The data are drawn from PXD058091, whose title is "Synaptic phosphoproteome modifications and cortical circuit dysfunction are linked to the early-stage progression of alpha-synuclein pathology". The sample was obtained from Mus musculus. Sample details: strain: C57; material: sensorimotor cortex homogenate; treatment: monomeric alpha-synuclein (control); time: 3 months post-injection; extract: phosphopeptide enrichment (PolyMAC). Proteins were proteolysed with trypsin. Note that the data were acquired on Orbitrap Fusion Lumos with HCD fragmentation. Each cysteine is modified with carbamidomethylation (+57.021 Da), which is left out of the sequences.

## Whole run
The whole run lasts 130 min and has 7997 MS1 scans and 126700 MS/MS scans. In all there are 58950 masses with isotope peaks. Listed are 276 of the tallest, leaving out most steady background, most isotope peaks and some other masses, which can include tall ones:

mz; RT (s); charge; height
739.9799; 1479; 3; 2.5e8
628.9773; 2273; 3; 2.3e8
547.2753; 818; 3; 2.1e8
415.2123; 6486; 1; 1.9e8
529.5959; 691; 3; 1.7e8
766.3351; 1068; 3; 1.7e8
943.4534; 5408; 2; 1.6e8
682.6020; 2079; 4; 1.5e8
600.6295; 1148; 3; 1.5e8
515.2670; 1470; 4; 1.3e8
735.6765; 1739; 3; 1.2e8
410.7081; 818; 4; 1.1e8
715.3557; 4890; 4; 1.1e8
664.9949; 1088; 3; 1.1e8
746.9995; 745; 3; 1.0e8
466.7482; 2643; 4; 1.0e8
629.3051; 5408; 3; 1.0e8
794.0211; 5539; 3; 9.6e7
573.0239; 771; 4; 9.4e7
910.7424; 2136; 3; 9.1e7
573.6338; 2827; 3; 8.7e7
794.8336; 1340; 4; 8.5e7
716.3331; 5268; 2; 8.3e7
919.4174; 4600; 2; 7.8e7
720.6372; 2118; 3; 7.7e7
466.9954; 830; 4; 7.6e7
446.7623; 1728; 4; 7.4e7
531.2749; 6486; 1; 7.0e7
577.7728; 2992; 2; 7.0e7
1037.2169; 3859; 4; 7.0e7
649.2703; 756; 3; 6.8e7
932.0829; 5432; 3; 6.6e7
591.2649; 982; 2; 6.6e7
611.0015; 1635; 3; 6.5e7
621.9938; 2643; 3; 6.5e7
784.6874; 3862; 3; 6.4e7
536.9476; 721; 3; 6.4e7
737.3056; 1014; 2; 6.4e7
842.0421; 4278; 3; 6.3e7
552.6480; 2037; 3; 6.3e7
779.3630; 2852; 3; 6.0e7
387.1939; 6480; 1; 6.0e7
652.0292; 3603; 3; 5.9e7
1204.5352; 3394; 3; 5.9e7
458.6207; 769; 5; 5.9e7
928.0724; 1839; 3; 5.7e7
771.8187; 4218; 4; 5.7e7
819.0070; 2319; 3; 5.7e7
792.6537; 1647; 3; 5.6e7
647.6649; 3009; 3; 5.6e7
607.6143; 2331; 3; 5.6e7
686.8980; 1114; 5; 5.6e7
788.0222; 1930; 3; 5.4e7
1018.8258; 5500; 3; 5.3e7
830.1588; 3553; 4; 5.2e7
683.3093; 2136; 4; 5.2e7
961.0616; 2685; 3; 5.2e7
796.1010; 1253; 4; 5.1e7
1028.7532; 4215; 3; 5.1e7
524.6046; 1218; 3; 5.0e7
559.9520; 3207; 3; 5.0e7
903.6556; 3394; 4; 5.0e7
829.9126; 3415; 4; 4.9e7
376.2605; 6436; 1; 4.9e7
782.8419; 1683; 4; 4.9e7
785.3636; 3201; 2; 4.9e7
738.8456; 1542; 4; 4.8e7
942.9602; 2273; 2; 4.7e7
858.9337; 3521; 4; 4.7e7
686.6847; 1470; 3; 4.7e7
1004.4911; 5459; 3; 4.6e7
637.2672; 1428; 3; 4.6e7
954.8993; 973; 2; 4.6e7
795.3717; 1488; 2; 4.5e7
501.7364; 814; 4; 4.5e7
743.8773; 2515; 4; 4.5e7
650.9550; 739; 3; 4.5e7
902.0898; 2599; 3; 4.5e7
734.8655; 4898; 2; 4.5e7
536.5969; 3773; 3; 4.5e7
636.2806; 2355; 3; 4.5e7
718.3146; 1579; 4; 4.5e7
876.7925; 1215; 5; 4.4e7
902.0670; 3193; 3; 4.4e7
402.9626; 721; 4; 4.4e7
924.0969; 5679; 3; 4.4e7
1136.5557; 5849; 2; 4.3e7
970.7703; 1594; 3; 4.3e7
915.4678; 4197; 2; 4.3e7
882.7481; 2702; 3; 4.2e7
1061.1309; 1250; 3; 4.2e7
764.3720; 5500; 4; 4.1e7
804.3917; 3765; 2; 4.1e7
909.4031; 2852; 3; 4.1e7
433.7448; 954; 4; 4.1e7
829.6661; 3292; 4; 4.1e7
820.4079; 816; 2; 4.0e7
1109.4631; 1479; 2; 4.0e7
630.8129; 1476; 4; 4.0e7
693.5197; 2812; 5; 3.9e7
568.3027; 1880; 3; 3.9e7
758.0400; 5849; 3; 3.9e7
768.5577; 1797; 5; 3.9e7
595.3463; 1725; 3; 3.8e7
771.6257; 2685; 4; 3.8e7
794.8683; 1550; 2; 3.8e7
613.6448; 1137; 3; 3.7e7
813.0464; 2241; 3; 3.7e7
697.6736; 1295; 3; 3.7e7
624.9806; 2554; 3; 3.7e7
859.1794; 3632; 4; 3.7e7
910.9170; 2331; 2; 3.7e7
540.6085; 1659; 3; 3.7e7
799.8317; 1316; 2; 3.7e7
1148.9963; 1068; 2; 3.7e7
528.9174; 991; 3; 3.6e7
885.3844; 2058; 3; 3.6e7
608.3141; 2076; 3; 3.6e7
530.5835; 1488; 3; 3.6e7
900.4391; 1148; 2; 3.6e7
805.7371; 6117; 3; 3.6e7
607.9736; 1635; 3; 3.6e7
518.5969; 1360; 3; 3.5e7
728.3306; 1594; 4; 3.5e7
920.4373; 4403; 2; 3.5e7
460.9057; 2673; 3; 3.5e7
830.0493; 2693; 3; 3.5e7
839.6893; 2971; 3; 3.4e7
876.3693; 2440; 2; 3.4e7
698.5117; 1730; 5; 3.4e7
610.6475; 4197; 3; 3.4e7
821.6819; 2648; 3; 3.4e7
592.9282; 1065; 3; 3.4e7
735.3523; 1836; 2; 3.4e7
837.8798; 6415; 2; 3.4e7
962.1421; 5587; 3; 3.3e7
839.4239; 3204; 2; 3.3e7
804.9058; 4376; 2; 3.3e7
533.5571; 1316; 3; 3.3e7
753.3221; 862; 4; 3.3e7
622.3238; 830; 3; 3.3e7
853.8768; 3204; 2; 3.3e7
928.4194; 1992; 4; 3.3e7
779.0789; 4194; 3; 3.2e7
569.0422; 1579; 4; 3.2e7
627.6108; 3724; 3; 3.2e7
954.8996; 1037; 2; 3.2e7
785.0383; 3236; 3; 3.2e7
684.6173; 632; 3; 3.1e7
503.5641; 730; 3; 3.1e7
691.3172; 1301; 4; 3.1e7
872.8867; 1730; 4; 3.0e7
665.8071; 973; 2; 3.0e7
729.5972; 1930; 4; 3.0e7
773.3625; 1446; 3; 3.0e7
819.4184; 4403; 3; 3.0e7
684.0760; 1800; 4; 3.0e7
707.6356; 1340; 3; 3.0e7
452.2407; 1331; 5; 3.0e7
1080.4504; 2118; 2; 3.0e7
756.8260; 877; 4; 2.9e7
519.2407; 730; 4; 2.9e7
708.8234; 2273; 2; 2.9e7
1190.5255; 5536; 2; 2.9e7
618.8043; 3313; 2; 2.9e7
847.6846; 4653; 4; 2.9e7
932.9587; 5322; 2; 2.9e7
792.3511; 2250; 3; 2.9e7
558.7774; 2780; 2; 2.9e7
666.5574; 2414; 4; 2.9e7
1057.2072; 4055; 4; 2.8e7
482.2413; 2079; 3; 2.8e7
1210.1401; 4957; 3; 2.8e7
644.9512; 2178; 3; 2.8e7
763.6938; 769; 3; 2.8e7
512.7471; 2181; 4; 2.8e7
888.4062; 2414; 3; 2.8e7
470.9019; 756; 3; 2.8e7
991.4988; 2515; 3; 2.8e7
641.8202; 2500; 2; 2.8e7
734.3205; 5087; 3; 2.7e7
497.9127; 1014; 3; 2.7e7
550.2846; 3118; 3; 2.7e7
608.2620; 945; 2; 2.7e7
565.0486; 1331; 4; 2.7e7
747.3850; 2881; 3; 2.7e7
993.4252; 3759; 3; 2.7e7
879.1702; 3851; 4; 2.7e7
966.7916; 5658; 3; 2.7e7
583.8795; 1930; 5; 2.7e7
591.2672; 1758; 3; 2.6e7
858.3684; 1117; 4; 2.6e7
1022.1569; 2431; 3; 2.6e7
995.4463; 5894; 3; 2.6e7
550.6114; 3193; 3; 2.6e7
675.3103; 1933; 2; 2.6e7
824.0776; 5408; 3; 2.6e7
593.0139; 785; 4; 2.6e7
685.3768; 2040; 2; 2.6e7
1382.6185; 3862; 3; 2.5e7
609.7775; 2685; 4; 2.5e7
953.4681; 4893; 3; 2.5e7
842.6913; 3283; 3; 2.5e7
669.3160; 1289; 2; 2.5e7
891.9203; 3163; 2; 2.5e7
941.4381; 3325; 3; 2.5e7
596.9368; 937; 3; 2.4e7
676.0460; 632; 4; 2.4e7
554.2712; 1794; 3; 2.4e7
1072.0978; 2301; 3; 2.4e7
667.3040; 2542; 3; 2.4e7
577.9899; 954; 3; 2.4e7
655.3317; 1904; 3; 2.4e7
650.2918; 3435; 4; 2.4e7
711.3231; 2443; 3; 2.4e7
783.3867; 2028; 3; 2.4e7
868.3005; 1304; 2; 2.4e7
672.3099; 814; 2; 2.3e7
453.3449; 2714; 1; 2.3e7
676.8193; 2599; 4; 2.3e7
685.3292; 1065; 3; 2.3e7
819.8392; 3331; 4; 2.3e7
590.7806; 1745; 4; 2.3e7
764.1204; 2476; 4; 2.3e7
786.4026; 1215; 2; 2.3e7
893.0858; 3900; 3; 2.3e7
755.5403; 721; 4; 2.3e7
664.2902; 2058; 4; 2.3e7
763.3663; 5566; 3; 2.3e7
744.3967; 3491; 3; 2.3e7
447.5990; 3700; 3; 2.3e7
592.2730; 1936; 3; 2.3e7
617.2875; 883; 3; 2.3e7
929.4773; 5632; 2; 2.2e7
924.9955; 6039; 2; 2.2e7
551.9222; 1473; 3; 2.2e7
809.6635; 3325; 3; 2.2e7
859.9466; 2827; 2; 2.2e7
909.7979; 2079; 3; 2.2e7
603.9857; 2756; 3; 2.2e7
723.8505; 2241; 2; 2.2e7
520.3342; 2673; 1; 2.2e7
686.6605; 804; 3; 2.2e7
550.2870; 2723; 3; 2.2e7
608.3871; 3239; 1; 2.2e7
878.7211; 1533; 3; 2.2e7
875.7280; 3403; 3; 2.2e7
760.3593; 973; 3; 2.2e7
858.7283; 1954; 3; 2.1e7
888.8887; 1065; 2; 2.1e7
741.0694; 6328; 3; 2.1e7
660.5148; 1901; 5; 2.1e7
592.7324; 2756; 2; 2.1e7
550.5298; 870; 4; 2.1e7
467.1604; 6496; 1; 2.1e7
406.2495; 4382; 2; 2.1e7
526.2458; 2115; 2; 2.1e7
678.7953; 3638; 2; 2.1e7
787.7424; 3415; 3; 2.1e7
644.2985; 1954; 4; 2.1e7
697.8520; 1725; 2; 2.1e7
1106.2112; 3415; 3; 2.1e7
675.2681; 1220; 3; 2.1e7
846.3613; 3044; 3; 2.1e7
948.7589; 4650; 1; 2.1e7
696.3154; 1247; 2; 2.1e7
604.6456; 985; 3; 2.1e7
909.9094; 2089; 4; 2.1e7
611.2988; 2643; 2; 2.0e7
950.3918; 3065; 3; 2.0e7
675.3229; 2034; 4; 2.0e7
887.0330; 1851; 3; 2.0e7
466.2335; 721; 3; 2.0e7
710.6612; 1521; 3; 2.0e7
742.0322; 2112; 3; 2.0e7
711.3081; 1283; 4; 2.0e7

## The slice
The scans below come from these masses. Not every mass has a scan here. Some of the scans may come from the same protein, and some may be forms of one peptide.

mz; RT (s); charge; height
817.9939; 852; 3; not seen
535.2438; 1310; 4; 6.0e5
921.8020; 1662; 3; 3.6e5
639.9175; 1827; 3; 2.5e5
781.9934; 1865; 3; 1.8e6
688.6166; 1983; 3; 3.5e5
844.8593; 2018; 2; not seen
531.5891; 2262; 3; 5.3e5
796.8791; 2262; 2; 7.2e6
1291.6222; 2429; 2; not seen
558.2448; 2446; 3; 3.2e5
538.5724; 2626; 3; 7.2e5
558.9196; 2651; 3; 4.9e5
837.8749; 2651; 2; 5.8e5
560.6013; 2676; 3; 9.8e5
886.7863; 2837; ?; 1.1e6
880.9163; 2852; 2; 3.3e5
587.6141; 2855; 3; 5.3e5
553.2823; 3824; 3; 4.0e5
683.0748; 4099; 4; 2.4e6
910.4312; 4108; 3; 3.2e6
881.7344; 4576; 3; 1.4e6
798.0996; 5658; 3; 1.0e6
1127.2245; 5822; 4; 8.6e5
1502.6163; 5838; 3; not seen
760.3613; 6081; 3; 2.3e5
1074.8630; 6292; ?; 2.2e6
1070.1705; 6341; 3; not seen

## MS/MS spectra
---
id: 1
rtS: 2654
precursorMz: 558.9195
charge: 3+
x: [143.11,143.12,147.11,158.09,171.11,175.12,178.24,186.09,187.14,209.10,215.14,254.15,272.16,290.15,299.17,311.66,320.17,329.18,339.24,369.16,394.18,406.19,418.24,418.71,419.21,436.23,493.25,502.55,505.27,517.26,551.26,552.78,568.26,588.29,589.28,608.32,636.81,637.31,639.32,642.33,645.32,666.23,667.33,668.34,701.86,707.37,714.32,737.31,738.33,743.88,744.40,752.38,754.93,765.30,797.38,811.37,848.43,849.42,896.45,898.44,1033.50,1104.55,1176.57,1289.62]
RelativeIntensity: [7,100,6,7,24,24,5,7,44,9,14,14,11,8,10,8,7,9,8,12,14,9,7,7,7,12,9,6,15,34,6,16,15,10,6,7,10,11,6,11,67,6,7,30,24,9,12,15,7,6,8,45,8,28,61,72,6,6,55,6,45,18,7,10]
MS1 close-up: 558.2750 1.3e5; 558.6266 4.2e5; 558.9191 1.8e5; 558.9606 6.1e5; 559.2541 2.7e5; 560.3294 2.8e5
Annotated peaks: 175.12 -> y1, 436.23 -> y3, 551.26 -> y4, 714.32 -> y5, 811.37 -> y6, 406.19 -> y6^2, 765.30 -> b6, 158.09 -> y1-17, 568.26 -> b5-98, 667.33 -> b6-98, 737.31 -> a6
Top candidate: NRNS(ph)NVVPYDFNR
Confidence: very high, 99%
Also possible: none found
Looks chimeric with: GITINAAHVEYSTAAR [z=3] - 171.11 -> b2, 272.16 -> b3, 418.24 -> y4, 505.27 -> y5, 668.34 -> y6, 797.38 -> y7, 896.45 -> y8, 1033.50 -> y9, 1104.55 -> y10, 1289.62 -> y12

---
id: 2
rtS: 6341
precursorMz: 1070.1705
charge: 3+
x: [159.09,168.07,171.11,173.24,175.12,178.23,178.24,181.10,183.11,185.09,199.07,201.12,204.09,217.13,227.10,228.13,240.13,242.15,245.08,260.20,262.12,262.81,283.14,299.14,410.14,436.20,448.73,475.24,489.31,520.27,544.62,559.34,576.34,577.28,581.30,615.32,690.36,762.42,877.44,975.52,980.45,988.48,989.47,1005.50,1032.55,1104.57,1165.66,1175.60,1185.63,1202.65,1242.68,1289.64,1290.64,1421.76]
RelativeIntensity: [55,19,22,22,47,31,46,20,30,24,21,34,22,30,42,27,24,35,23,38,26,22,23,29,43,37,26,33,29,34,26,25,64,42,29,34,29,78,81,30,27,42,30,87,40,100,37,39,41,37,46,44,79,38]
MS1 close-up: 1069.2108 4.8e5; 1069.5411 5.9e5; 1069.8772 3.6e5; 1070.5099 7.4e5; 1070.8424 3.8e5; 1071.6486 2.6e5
Annotated peaks: 260.20 -> y2, 489.31 -> y4, 576.34 -> y5, 762.42 -> y6, 877.44 -> y7, 1005.50 -> y8, 1104.57 -> y9, 1175.60 -> y10, 1289.64 -> y11, 577.28 -> b6, 690.36 -> b7, 988.48 -> y8-17, 410.14 -> int. MYD, 159.09 -> immonium W
Top candidate: GAMGFILMYDITNEESFNAVQDWSTQIK
Confidence: high, 90%
Also possible: none found

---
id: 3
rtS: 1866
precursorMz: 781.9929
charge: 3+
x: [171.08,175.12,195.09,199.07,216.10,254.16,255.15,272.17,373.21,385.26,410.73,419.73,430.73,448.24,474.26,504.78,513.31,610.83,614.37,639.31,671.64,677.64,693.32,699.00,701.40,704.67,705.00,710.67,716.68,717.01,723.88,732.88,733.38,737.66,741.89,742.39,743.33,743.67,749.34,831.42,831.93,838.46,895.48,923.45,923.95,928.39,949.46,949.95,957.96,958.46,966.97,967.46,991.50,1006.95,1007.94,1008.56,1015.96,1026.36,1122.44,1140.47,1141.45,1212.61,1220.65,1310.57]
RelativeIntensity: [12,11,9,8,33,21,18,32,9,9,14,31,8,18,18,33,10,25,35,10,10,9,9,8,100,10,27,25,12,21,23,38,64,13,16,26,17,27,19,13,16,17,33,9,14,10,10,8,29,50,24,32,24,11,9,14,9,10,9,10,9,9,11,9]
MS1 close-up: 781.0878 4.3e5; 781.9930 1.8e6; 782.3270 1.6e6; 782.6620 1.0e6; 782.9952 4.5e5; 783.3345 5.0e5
Annotated peaks: 175.12 -> y1, 272.17 -> y2, 385.26 -> y3, 513.31 -> y4, 614.37 -> y5, 701.40 -> y6, 838.46 -> y7, 419.73 -> y7^2, 895.48 -> y8, 448.24 -> y8^2, 1008.56 -> y9, 504.78 -> y9^2, 1220.65 -> y11, 610.83 -> y11^2, 216.10 -> b2, 254.16 -> y2-18, 255.15 -> y2-17, 410.73 -> y7-18^2, 831.42 -> y15-98^2, 1015.96 -> y18-98^2, 199.07 -> b2-17, 1026.36 -> b9-98, 749.34 -> precursor-98^3, 195.09 -> int. GH, 831.93 -> y15-98^2+i
Top candidate: TNS(ph)SDSERS(ph)PDLGHSTQIPR
Confidence: low, 40%
Also possible: TNSS(ph)DSERS(ph)PDLGHSTQIPR - low, 40%; TNS(ph)SDS(ph)ERSPDLGHSTQIPR - very low, 5%; TNSS(ph)DS(ph)ERSPDLGHSTQIPR - very low, 5%
Localization is not certain.

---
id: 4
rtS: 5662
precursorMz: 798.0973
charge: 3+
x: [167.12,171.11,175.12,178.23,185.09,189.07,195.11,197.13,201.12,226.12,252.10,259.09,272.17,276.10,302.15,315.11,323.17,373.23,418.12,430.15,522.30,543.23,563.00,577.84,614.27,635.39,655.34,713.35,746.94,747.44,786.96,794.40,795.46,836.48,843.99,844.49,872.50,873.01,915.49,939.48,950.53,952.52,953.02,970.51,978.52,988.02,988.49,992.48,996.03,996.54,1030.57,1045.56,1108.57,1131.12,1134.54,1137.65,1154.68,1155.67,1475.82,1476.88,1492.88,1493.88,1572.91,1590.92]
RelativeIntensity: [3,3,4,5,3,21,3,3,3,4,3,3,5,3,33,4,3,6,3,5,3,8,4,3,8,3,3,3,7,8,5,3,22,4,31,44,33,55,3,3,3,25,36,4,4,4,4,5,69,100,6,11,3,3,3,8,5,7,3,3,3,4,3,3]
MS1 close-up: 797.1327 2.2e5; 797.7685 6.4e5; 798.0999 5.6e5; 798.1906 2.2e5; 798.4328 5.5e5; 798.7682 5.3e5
Annotated peaks: 175.12 -> y1, 272.17 -> y2, 373.23 -> y6^2, 1154.68 -> y10, 577.84 -> y10^2, 1492.88 -> y13, 746.94 -> y13^2, 795.46 -> y14^2, 843.99 -> y15^2, 872.50 -> y16^2, 952.52 -> y17^2, 996.03 -> y18^2, 1045.56 -> y19^2, 189.07 -> b2, 302.15 -> b3, 1137.65 -> y10-17, 1572.91 -> y14-17, 786.96 -> y14-17^2, 167.12 -> int. PP-28, 171.11 -> int. GL, 195.11 -> int. PP, 226.12 -> int. PQ, 315.11 -> int. CGP, 323.17 -> int. PPQ, 747.44 -> y13^2+i, 844.49 -> y15^2+i, 873.01 -> y16^2+i, 953.02 -> y17^2+i, 996.54 -> y18^2+i, 1493.88 -> y13+i
Top candidate: MGLVSCGPPPQLPLAQIFGRPR selected as M+1
Confidence: high, 90%
Also possible: none found

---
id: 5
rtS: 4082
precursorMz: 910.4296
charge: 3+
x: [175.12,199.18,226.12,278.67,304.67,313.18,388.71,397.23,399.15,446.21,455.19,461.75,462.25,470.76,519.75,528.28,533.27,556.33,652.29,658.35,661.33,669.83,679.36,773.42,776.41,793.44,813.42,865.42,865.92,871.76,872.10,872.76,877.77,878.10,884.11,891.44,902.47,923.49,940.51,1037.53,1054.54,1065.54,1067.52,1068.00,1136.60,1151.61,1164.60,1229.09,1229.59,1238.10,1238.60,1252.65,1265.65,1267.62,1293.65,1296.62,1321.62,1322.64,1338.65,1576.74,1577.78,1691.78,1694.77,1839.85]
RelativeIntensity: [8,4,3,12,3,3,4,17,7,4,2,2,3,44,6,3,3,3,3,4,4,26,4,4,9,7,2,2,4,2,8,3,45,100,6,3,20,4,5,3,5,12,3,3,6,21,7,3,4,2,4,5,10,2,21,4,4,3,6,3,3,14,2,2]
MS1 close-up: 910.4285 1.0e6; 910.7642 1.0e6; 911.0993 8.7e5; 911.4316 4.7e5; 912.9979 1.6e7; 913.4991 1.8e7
Annotated peaks: 175.12 -> y1, 556.33 -> y4, 278.67 -> y4^2, 446.21 -> y7^2, 519.75 -> y8^2, 773.42 -> b6, 902.47 -> b7, 1065.54 -> b8, 533.27 -> b8^2, 1164.60 -> b9, 1293.65 -> b10, 1576.74 -> b13, 1691.78 -> b14, 313.18 -> y5-98^2, 793.44 -> y7-98, 397.23 -> y7-98^2, 940.51 -> y8-98, 470.76 -> y8-98^2, 528.28 -> y9-98^2, 1338.65 -> y12-98, 669.83 -> y12-98^2, 865.42 -> y15-98^2, 1229.09 -> b21-98^2, 199.18 -> a2, 1136.60 -> a9, 1265.65 -> a10, 877.77 -> precursor-98^3, 226.12 -> int. PQ, 399.15 -> int. PGED, 865.92 -> y15-98^2+i, 878.10 -> precursor-98^3+i, 1229.59 -> b21-98^2+i
Top candidate: LIRDFQEYVEPGEDFPAS(ph)PQRR
Confidence: very high, 99%
Also possible: none found

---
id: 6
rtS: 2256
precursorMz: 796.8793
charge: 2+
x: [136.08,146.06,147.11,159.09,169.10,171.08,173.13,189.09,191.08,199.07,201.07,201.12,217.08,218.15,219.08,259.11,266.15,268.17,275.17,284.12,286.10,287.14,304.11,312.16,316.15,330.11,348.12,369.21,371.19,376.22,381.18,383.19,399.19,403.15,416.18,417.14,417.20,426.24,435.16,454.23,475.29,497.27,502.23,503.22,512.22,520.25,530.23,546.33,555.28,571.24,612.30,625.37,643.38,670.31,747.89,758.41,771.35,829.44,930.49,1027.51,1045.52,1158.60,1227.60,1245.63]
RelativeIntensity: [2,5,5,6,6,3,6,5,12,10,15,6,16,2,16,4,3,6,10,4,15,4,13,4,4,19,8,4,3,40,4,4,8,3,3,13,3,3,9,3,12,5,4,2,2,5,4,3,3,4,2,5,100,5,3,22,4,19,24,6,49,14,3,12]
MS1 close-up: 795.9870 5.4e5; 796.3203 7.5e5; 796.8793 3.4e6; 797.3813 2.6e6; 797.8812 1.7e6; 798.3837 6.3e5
Annotated peaks: 147.11 -> y1, 218.15 -> y2, 275.17 -> y3, 376.22 -> y4, 475.29 -> y5, 546.33 -> y6, 643.38 -> y7, 758.41 -> y8, 829.44 -> y9, 930.49 -> y10, 1045.52 -> y11, 1158.60 -> y12, 1245.63 -> y13, 219.08 -> b2, 348.12 -> b3, 435.16 -> b4, 201.12 -> y2-17, 625.37 -> y7-18, 371.19 -> y8-17^2, 1027.51 -> y11-18, 201.07 -> b2-18, 330.11 -> b3-18, 417.14 -> b4-18, 530.23 -> b5-18, 191.08 -> a2, 169.10 -> int. PA, 189.09 -> int. SE-28, 199.07 -> int. SE-18, 217.08 -> int. SE, 268.17 -> int. PAV, 284.12 -> int. ADP, 286.10 -> int. SES-18, 304.11 -> int. SES, 316.15 -> int. SLD, 369.21 -> int. PAVT, 383.19 -> int. DPAV, 403.15 -> int. DTAD, 417.20 -> int. SESL, 426.24 -> int. PAVTG, 497.27 -> int. PAVTGA
Top candidate: MSESLDTADPAVTGAK
Confidence: very high, 99%
Also possible: none found

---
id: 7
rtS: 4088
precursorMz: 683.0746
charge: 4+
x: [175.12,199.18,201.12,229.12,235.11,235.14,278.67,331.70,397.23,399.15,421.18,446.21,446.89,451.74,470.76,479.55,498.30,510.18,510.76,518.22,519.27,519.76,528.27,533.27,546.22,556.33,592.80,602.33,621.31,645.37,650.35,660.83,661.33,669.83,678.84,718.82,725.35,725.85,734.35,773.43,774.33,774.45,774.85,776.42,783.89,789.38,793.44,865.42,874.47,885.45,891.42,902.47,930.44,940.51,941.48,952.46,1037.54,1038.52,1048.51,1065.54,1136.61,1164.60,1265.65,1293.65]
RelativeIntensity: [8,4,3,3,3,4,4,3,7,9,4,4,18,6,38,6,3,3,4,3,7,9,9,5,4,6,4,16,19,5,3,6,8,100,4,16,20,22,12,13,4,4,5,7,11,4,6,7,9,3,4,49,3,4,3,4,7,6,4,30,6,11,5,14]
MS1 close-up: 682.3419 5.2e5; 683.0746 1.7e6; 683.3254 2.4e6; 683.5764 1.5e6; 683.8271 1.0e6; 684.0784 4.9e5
The same neutral mass as scan 5, in a different charge state and at about the same time. Shared peaks include scan 5's b8, b8^2, b9, b10, y1, y4, y4^2 and y7^2.
Annotated peaks: 175.12 -> y1, 556.33 -> y4, 278.67 -> y4^2, 891.42 -> y7, 446.21 -> y7^2, 718.82 -> y12^2, 479.55 -> y12^3, 498.30 -> b4, 645.37 -> b5, 773.43 -> b6, 902.47 -> b7, 451.74 -> b7^2, 1065.54 -> b8, 533.27 -> b8^2, 1164.60 -> b9, 1293.65 -> b10, 793.44 -> y7-98, 397.23 -> y7-98^2, 940.51 -> y8-98, 470.76 -> y8-98^2, 528.27 -> y9-98^2, 592.80 -> y10-98^2, 621.31 -> y11-98^2, 669.83 -> y12-98^2, 734.35 -> y13-98^2, 774.33 -> y13-18^2, 783.89 -> y14-98^2, 865.42 -> y15-98^2, 885.45 -> b7-17, 1048.51 -> b8-17, 199.18 -> a2, 874.47 -> a7, 1037.54 -> a8, 1136.61 -> a9, 1265.65 -> a10, 201.12 -> int. VE-28, 229.12 -> int. VE, 399.15 -> int. PGED, 546.22 -> int. PGEDF
Top candidate: LIRDFQEYVEPGEDFPAS(ph)PQRR
Confidence: very high, 99%
Also possible: none found

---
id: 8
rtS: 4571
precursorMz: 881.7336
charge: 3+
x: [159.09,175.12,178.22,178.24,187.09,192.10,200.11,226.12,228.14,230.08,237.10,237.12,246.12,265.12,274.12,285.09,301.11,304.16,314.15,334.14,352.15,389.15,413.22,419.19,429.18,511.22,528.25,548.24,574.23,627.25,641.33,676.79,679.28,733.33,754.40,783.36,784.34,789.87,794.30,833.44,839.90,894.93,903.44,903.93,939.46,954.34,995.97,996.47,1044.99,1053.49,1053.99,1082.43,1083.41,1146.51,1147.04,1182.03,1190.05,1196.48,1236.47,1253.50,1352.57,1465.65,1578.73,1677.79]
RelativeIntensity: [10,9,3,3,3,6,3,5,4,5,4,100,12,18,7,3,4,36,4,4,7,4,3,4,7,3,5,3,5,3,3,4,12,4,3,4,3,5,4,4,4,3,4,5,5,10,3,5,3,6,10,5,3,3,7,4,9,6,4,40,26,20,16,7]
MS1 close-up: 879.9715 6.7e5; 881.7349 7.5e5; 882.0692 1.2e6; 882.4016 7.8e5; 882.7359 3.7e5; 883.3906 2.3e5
Annotated peaks: 175.12 -> y1, 304.16 -> y2, 419.19 -> y3, 548.24 -> y4, 679.28 -> y5, 794.30 -> y6, 954.34 -> y7, 1082.43 -> y8, 1196.48 -> y9, 1253.50 -> y10, 627.25 -> y10^2, 1352.57 -> y11, 676.79 -> y11^2, 1465.65 -> y12, 733.33 -> y12^2, 1578.73 -> y13, 789.87 -> y13^2, 1677.79 -> y14, 903.44 -> y15^2, 995.97 -> y17^2, 1053.49 -> y18^2, 1146.51 -> y19^2, 1190.05 -> y20^2, 265.12 -> b2, 352.15 -> b3, 389.15 -> y6-17^2, 1236.47 -> y10-17, 894.93 -> y15-17^2, 1044.99 -> y18-17^2, 334.14 -> b3-18, 237.12 -> a2, 200.11 -> int. AQ, 228.14 -> int. QV, 230.08 -> int. DN, 246.12 -> int. SW-28, 274.12 -> int. SW, 301.11 -> int. DNA, 314.15 -> int. NAQ, 413.22 -> int. NAQV, 429.18 -> int. DNAQ, 159.09 -> immonium W, 903.93 -> y15^2+i, 996.47 -> y17^2+i, 1053.99 -> y18^2+i
Top candidate: TYSWDNAQVLLVGNKCDMEDER
Confidence: very high, 99%
Also possible: none found

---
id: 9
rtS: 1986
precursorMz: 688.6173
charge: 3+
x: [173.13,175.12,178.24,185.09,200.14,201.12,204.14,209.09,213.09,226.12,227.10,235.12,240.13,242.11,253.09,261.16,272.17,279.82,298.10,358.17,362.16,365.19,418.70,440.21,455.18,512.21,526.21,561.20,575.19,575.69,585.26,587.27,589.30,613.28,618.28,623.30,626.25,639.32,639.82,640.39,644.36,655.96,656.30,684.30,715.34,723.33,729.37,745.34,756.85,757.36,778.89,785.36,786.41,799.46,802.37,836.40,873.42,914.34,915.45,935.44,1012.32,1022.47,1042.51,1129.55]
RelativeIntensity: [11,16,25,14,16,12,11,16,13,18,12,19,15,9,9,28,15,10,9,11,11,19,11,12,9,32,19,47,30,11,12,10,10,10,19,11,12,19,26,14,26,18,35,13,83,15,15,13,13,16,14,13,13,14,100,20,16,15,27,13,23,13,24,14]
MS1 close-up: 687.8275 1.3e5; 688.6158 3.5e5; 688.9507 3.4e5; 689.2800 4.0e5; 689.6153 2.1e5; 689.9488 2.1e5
Annotated peaks: 204.14 -> y2, 261.16 -> y3, 618.28 -> y6, 715.34 -> y7, 358.17 -> y7^2, 802.37 -> y8, 915.45 -> y9, 1012.32 -> b8, 575.19 -> b9^2, 684.30 -> b6-98, 914.34 -> b8-98, 655.96 -> precursor-98^3, 512.21 -> int. PNQDG, 656.30 -> precursor-98^3+i
Top candidate: LGCHS(ph)FDDHLSPNQDGGK
Confidence: high, 90%
Also possible: none found

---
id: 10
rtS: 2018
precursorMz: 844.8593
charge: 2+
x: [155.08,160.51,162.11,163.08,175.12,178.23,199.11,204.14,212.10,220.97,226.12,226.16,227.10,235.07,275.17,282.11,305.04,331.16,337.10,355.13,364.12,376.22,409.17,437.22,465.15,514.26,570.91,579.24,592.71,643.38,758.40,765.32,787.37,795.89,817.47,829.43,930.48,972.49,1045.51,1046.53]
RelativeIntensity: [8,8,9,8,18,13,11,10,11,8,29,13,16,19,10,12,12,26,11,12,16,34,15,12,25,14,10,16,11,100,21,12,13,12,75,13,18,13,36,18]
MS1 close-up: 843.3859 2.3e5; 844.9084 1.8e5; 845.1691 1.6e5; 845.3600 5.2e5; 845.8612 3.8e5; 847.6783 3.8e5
Compared with scan 6, this peptide measures about 95.96 Da heavier. The peaks in common include that scan's y3, y4, y7, y8, y9, y10 and y11.
Annotated peaks: 275.17 -> y3, 376.22 -> y4, 643.38 -> y7, 758.40 -> y8, 829.43 -> y9, 930.48 -> y10, 1045.51 -> y11, 235.07 -> b2, 364.12 -> b3, 514.26 -> y11-18^2
Top candidate: M(ox)SES(ph)LDTADPAVTGAK
Confidence: very high, 98%
Also possible: none found

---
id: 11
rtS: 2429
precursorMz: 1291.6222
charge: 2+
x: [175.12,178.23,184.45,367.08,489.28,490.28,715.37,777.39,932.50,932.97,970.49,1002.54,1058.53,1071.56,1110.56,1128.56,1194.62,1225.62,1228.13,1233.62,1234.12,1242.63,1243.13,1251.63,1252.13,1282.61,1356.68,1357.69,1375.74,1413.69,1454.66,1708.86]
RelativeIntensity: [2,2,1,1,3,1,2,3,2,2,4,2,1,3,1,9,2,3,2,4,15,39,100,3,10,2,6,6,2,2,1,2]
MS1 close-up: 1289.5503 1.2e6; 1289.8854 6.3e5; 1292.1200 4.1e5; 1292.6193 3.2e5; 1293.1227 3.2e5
Annotated peaks: 175.12 -> y1, 489.28 -> y5, 715.37 -> y7, 970.49 -> y10, 1128.56 -> y12, 1413.69 -> y15, 777.39 -> b7, 1002.54 -> b9, 1282.61 -> b11, 1454.66 -> b13, 1110.56 -> y12-18, 932.50 -> y19-98^2, 1071.56 -> b10-98, 1356.68 -> b13-98, 1242.63 -> precursor-98^2, 1243.13 -> precursor-98^2+i, 1357.69 -> b13-98+i
Top candidate: GIYASERPKS(ph)LGDASPSAPESVGAR
Confidence: high, 90%
Also possible: none found

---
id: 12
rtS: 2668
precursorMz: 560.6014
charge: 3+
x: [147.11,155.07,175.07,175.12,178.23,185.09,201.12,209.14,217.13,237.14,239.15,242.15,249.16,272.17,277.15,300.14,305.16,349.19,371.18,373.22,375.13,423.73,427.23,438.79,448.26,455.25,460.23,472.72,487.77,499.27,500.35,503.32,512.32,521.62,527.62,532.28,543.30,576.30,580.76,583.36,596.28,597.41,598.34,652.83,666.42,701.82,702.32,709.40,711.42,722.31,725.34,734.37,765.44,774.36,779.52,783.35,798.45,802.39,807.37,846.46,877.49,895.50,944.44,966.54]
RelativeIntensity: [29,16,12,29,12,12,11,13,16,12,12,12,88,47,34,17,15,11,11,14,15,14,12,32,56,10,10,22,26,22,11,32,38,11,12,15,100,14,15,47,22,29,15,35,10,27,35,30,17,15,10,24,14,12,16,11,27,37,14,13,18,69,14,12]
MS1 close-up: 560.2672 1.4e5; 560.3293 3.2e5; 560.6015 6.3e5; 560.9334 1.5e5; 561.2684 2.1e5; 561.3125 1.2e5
Annotated peaks: 147.11 -> y1, 499.27 -> y4, 598.34 -> y5, 711.42 -> y6, 798.45 -> y7, 895.50 -> y8, 448.26 -> y8^2, 966.54 -> y9, 175.07 -> b2, 877.49 -> y8-18, 375.13 -> b4-98
Top candidate: SSS(ph)MVAAAPSLVNTHK
Confidence: moderate, 80%
Also possible: S(ph)SSMVAAAPSLVNTHK - very low, 10%; SS(ph)SMVAAAPSLVNTHK - very low, 5%
Localization is not certain.
Looks chimeric with: IYLESEHGS(ph)PLTPR [z=3] - 175.12 -> y1, 272.17 -> y2, 277.15 -> b2, 373.22 -> y3, 583.36 -> y5, 807.37 -> y7, 944.44 -> y8

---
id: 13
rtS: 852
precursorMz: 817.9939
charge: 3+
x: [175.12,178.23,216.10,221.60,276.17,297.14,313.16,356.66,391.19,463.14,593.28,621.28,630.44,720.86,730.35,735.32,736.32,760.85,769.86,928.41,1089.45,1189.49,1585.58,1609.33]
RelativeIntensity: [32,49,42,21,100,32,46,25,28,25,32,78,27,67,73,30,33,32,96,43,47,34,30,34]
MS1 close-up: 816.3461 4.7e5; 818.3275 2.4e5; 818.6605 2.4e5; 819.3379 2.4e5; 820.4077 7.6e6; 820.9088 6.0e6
Annotated peaks: 175.12 -> y1, 276.17 -> y2, 391.19 -> y3, 730.35 -> y6, 621.28 -> b5, 735.32 -> b6, 928.41 -> y8-98, 1189.49 -> y10-98, 313.16 -> b3-98, 593.28 -> a5, 216.10 -> int. SQ
Top candidate: RSS(ph)PINSQSQTCES(ph)PNQDTR
Confidence: moderate, 70%
Also possible: RS(ph)SPINSQSQTCES(ph)PNQDTR - very low, 15%
Localization is not certain.

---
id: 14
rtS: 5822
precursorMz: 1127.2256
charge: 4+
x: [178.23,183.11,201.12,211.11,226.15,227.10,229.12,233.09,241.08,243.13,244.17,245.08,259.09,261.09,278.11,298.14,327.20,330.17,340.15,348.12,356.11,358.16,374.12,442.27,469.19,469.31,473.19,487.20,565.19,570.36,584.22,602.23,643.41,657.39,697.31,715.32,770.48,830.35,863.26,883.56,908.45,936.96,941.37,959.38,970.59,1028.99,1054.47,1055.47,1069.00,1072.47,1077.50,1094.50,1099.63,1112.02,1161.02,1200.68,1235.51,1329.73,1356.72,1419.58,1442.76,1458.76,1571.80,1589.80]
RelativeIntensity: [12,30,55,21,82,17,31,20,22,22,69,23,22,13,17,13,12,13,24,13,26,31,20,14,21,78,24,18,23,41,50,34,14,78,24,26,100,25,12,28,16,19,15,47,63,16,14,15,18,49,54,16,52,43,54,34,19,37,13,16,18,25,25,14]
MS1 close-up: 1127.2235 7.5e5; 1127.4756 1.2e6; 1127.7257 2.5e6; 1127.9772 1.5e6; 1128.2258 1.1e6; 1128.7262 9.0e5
Annotated peaks: 244.17 -> y2, 469.31 -> y4, 570.36 -> y5, 657.39 -> y6, 770.48 -> y7, 883.56 -> y8, 970.59 -> y9, 1099.63 -> y10, 1200.68 -> y11, 1329.73 -> y12, 1458.76 -> y13, 1589.80 -> y14, 908.45 -> y16^2, 936.96 -> y17^2, 229.12 -> b2, 358.16 -> b3, 487.20 -> b4, 602.23 -> b5, 715.32 -> b6, 830.35 -> b7, 959.38 -> b8, 1072.47 -> b9, 1235.51 -> b10, 226.15 -> y2-18, 1571.80 -> y14-18, 1028.99 -> y19-98^2, 1161.02 -> y21-98^2, 211.11 -> b2-18, 340.15 -> b3-18, 469.19 -> b4-18, 584.22 -> b5-18, 697.31 -> b6-18, 941.37 -> b8-18, 1054.47 -> b9-18, 1419.58 -> b12-18, 201.12 -> a2, 330.17 -> a3, 227.10 -> int. PE, 233.09 -> int. EM-28, 241.08 -> int. EE-18, 243.13 -> int. EL, 245.08 -> int. ED, 259.09 -> int. EE, 261.09 -> int. EM, 278.11 -> int. YN, 327.20 -> int. TPK, 356.11 -> int. EED-18, 374.12 -> int. EED, 473.19 -> int. VEED, 1055.47 -> b9-18+i
Top candidate: EVEEDLDELYDSLEMYNPS(ph)DS(ph)GPEMEETESILSTPKPK
Confidence: high, 90%
Also possible: none found

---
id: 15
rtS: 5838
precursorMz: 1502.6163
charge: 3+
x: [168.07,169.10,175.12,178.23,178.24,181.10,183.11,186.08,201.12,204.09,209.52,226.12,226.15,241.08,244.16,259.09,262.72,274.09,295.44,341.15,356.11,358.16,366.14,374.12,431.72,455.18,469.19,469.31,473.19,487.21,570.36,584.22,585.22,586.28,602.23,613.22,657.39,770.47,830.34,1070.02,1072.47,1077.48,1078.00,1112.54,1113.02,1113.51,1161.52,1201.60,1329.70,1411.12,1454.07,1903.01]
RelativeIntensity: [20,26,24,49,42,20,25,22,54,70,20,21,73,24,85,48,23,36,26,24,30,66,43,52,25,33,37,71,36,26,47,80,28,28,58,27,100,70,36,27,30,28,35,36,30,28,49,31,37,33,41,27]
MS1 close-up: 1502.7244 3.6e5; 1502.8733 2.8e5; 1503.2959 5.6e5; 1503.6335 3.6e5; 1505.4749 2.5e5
Annotated peaks: 244.16 -> y2, 469.31 -> y4, 570.36 -> y5, 657.39 -> y6, 770.47 -> y7, 1329.70 -> y12, 358.16 -> b3, 487.21 -> b4, 602.23 -> b5, 830.34 -> b7, 1072.47 -> b9, 226.15 -> y2-18, 1161.52 -> y21-17^2, 469.19 -> b4-18, 584.22 -> b5-18, 201.12 -> a2, 241.08 -> int. EE-18, 259.09 -> int. EE, 374.12 -> int. EED, 473.19 -> int. VEED
Top candidate: EVEEDLDELYDS(ph)LEMYNPS(ph)DSGPEMEETESILSTPKPK
Confidence: very low, 5%
Also possible: EVEEDLDELYDS(ph)LEMYNPSDSGPEMEETES(ph)ILSTPKPK - very low, 5%; EVEEDLDELYDSLEMYNPS(ph)DSGPEMEETES(ph)ILSTPKPK - very low, 5%; EVEEDLDELYDSLEMYNPSDS(ph)GPEMEETES(ph)ILSTPKPK - very low, 5%; other - moderate, 80%
Localization is not certain.

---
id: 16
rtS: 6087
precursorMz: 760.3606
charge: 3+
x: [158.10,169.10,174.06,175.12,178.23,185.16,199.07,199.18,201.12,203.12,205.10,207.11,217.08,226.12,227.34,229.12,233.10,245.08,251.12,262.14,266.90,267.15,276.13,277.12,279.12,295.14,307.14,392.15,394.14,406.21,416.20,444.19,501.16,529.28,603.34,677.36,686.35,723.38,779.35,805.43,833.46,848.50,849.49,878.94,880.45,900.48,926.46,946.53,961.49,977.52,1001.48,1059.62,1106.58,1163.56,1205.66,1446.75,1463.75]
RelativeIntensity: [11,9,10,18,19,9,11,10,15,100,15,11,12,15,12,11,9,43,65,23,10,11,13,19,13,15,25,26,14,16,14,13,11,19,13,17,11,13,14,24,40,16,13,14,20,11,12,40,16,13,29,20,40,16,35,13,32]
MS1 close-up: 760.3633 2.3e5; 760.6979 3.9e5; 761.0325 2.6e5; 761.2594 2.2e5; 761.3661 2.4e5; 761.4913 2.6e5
Annotated peaks: 262.14 -> y2, 848.50 -> y7, 1106.58 -> y9, 1205.66 -> y10, 603.34 -> y10^2, 805.43 -> y13^2, 878.94 -> y14^2, 279.12 -> b2, 394.14 -> b3, 723.38 -> y12-17^2, 251.12 -> a2, 392.15 -> int. DEF
Top candidate: FMDEFFEQVEEIRGFIDK
Confidence: high, 90%
Also possible: none found

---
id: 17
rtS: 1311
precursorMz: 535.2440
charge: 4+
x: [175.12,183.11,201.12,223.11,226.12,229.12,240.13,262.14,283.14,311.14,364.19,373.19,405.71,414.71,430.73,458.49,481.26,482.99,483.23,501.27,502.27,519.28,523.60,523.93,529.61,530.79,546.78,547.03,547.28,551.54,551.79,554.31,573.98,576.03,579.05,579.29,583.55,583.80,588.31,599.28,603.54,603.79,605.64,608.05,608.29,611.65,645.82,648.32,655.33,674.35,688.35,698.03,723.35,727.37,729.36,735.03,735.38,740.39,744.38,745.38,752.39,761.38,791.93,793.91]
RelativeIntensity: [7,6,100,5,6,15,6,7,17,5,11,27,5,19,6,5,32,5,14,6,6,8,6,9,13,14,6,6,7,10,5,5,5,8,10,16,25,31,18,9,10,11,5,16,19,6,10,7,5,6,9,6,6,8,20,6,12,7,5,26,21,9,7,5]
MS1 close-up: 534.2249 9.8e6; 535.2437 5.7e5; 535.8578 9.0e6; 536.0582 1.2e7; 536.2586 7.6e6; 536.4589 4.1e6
Annotated peaks: 175.12 -> y1, 761.38 -> y6, 430.73 -> y7^2, 481.26 -> y8^2, 530.79 -> y9^2, 588.31 -> y10^2, 645.82 -> y11^2, 744.38 -> y6-17, 579.29 -> y10-18^2
Top candidate: TAKDSDDDDDVTVTVDRDR
Confidence: high, 90%
Also possible: none found

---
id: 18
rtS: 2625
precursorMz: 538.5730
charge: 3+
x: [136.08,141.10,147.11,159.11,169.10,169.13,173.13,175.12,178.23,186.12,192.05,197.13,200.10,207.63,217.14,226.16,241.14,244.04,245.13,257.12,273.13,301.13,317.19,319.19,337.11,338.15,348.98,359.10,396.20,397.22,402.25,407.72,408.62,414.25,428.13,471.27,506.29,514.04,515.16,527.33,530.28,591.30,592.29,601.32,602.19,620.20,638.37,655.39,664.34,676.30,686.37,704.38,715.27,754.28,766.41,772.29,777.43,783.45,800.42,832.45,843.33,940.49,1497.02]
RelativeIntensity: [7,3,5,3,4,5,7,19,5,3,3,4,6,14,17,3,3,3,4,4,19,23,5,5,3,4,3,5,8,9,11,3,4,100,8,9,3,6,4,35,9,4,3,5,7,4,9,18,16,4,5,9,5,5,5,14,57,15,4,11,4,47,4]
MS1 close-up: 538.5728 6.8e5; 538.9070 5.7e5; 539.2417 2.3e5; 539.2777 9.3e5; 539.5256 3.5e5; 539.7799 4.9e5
Annotated peaks: 175.12 -> y1, 317.19 -> y3, 414.25 -> y4, 207.63 -> y4^2, 527.33 -> y5, 655.39 -> y6, 783.45 -> y8, 397.22 -> y4-17, 638.37 -> y6-17, 766.41 -> y8-17, 620.20 -> b6-98, 257.12 -> int. GAQ
Top candidate: S(ph)SSCESLGAQLPAAR
Confidence: very low, 25%
Also possible: SSSCES(ph)LGAQLPAAR - very low, 25%; SS(ph)SCESLGAQLPAAR - very low, 20%; SSS(ph)CESLGAQLPAAR - very low, 20%
Localization is not certain.
Looks chimeric with: HYLFDVQR [z=2] - 301.13 -> b2, 402.25 -> y3, 664.34 -> y5, 777.43 -> y6, 940.49 -> y7

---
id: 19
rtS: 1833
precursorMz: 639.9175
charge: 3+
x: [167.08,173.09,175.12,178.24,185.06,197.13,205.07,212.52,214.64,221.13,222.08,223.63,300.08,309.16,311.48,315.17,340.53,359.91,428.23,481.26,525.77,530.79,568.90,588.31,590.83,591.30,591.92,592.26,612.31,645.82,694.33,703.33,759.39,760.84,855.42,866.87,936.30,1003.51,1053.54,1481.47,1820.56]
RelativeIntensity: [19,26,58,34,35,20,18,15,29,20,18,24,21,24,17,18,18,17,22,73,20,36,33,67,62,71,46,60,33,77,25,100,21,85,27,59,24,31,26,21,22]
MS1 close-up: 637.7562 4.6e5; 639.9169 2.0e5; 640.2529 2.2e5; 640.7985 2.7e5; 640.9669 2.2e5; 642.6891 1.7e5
Compared with scan 17, this peptide measures about 220.22 Da lighter. Recurring here: scan 17's y1, y8^2, y9^2, y10^2 and y11^2.
Annotated peaks: 175.12 -> y1, 223.63 -> y3^2, 481.26 -> y8^2, 530.79 -> y9^2, 588.31 -> y10^2, 645.82 -> y11^2, 703.33 -> y12^2, 760.84 -> y13^2, 694.33 -> y12-18^2, 185.06 -> b2-98, 300.08 -> b3-98
Top candidate: DS(ph)DDDDDVTVTVDRDR
Confidence: very high, 99%
Also possible: none found

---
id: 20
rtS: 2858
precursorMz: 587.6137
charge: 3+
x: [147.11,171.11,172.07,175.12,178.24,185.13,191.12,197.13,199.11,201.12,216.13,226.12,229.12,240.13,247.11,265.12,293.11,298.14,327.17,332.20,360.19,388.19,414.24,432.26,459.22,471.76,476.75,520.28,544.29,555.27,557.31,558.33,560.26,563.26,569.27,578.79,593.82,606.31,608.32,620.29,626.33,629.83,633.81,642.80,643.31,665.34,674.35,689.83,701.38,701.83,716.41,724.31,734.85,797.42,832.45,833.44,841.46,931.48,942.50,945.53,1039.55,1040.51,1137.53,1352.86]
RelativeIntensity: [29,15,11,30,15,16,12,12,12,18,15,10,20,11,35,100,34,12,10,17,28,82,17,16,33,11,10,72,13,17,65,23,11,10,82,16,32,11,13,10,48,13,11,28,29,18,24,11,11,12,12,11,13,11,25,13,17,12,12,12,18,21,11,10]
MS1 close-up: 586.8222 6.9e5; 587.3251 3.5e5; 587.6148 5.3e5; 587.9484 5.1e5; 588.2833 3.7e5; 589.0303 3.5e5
Annotated peaks: 147.11 -> y1, 332.20 -> y3, 557.31 -> y6, 724.31 -> y7, 1137.53 -> y11, 569.27 -> y11^2, 642.80 -> y12^2, 293.11 -> b2, 626.33 -> y7-98, 841.46 -> y9-98, 942.50 -> y10-98, 471.76 -> y10-98^2, 1039.55 -> y11-98, 520.28 -> y11-98^2, 560.26 -> y11-18^2, 593.82 -> y12-98^2, 388.19 -> b3-18, 459.22 -> b4-18, 265.12 -> a2, 171.11 -> int. PT-28, 185.13 -> int. LA, 199.11 -> int. PT, 216.13 -> int. SK, 226.12 -> int. PGA, 414.24 -> int. PTSK, 643.31 -> y12^2+i
Top candidate: EYLAFPTSKS(ph)PGAGQK
Confidence: very high, 99%
Also possible: none found

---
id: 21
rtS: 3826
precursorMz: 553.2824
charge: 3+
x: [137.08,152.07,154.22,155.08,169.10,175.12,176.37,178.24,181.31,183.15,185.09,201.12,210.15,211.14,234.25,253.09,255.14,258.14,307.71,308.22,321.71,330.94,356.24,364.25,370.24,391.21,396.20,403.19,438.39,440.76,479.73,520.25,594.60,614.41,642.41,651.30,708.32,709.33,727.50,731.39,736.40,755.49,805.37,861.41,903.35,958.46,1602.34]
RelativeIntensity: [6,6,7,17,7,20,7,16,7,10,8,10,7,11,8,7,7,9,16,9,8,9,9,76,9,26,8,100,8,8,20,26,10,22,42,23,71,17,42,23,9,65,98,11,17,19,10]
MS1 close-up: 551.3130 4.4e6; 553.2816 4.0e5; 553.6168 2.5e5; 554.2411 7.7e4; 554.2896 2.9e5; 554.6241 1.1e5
Annotated peaks: 175.12 -> y1, 903.35 -> y7, 642.41 -> b5, 321.71 -> b5^2, 755.49 -> b6, 391.21 -> y3-98, 520.25 -> y4-98, 651.30 -> y5-98, 708.32 -> y6-98, 805.37 -> y7-98, 403.19 -> y7-98^2, 614.41 -> a5, 727.50 -> a6, 155.08 -> int. PG, 183.15 -> int. PI-28, 211.14 -> int. PI
Top candidate: FKRPIIPGMEFS(ph)R
Confidence: very high, 99%
Also possible: none found

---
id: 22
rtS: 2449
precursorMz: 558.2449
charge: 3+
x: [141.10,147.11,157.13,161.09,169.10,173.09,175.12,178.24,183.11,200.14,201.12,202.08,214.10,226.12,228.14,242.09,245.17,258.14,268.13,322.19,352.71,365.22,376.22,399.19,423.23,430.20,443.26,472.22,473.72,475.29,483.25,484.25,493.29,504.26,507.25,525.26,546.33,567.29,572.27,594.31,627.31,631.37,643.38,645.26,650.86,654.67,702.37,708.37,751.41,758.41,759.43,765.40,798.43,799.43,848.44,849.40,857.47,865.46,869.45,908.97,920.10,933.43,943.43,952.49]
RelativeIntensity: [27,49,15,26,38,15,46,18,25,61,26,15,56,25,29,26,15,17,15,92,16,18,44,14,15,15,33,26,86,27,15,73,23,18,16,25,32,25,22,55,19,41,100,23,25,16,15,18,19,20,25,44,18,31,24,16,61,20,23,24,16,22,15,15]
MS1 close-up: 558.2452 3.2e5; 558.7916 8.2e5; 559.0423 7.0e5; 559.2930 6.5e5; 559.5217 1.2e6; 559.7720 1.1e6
Annotated peaks: 147.11 -> y1, 376.22 -> y4, 475.29 -> y5, 546.33 -> y6, 643.38 -> y7, 322.19 -> y7^2, 758.41 -> y8, 200.14 -> y2-18, 201.12 -> y2-17, 258.14 -> y3-17, 645.26 -> b6-98
Top candidate: MSES(ph)LDTADPAVTGAK
Confidence: low, 50%
Also possible: MS(ph)ESLDTADPAVTGAK - very low, 35%; MSESLDT(ph)ADPAVTGAK - very low, 5%
Localization is not certain.

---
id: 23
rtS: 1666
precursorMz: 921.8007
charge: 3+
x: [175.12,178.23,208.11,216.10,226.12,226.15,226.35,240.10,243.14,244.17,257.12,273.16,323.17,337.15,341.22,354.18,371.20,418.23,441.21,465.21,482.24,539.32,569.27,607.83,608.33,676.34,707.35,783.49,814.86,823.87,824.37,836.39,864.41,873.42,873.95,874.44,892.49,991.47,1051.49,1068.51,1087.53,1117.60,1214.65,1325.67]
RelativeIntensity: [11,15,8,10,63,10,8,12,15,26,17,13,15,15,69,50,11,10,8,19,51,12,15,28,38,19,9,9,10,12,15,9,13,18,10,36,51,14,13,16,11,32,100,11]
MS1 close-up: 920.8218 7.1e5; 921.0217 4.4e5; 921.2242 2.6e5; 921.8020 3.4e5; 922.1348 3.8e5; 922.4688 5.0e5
Annotated peaks: 244.17 -> y2, 341.22 -> y3, 539.32 -> y5, 892.49 -> y8, 1117.60 -> y10, 1214.65 -> y11, 607.83 -> y11^2, 1068.51 -> b11, 226.15 -> y2-18, 1325.67 -> y12-17, 354.18 -> b5-18, 482.24 -> b6-18, 569.27 -> b7-18, 1051.49 -> b11-17, 216.10 -> int. QS, 226.12 -> int. PQ, 257.12 -> int. QQ, 323.17 -> int. QPP, 441.21 -> int. QSPQ, 676.34 -> int. PQQQPP, 707.35 -> int. PQQQPQ, 608.33 -> y11^2+i
Top candidate: GSGVAQSPQQQPQQQPPQPQQPTPPK
Confidence: high, 90%
Also possible: none found

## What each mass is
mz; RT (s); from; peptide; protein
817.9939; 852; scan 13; RSS(ph)PINSQSQTCES(ph)PNQDTR (site uncertain); Unc80
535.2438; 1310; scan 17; TAKDSDDDDDVTVTVDRDR; Stx1a
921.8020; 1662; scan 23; GSGVAQSPQQQPQQQPPQPQQPTPPK; Pacs1
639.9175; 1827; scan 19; DS(ph)DDDDDVTVTVDRDR; Stx1a
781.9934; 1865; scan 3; TNS(ph)SDSERS(ph)PDLGHSTQIPR (site uncertain); Pacs1
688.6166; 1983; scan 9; LGCHS(ph)FDDHLSPNQDGGK; Unc80
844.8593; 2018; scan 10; M(ox)SES(ph)LDTADPAVTGAK; Rab3a
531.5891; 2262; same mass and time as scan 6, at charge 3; MSESLDTADPAVTGAK; Rab3a
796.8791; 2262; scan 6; MSESLDTADPAVTGAK; Rab3a
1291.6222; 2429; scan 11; GIYASERPKS(ph)LGDASPSAPESVGAR; Dact3
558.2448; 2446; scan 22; MSES(ph)LDTADPAVTGAK (site uncertain); Rab3a
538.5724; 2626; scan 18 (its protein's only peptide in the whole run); S(ph)SSCESLGAQLPAAR (site uncertain); Mtmr2 (rests on one peptide)
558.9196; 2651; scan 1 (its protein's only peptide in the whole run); NRNS(ph)NVVPYDFNR; Ptprc (rests on one peptide)
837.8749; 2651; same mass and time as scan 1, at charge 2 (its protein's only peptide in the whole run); NRNS(ph)NVVPYDFNR; Ptprc (rests on one peptide)
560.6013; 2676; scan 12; SSS(ph)MVAAAPSLVNTHK (site uncertain); Unc80
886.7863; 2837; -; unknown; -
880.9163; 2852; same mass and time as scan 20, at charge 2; EYLAFPTSKS(ph)PGAGQK; Smpd3
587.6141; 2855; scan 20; EYLAFPTSKS(ph)PGAGQK; Smpd3
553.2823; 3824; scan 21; FKRPIIPGMEFS(ph)R; S1pr1
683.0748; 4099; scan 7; LIRDFQEYVEPGEDFPAS(ph)PQRR; Dync1li1
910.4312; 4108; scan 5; LIRDFQEYVEPGEDFPAS(ph)PQRR; Dync1li1
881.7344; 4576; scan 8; TYSWDNAQVLLVGNKCDMEDER; Rab3a
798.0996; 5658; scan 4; MGLVSCGPPPQLPLAQIFGRPR selected as M+1; Bcan
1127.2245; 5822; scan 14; EVEEDLDELYDSLEMYNPS(ph)DS(ph)GPEMEETESILSTPKPK; Pacs1
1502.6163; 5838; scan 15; EVEEDLDELYDS(ph)LEMYNPS(ph)DSGPEMEETESILSTPKPK (only a guess); Pacs1, if the peptide is right
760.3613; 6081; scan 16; FMDEFFEQVEEIRGFIDK; Stx1a
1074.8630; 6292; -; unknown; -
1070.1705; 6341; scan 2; GAMGFILMYDITNEESFNAVQDWSTQIK; Rab3a (or a close relative)

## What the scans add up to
- Scans 2, 6, 8, 10 and 22: 3 peptides of Ras-related protein Rab-3A (Rab3a, P63011). These scans cover residues 94-143 and 187-202 of its 220 residues. 1 of the peptides could also come from a close relative.
- Scans 3, 14 and 23: 3 peptides of Phosphofurin acidic cluster sorting protein 1 (Pacs1, Q8K212). These scans cover residues 22-47, 359-396 and 524-543 of its 961 residues. Scan 15 may belong here too.
- Scans 9, 12 and 13: 3 peptides of Protein unc-80 homolog (Unc80, Q8BLN6). These scans cover residues 244-263, 384-399 and 1154-1171 of its 3326 residues.
- Scans 16, 17 and 19: 3 peptides of Syntaxin-1A (Stx1a, O35526). These scans cover residues 10-46 of its 288 residues.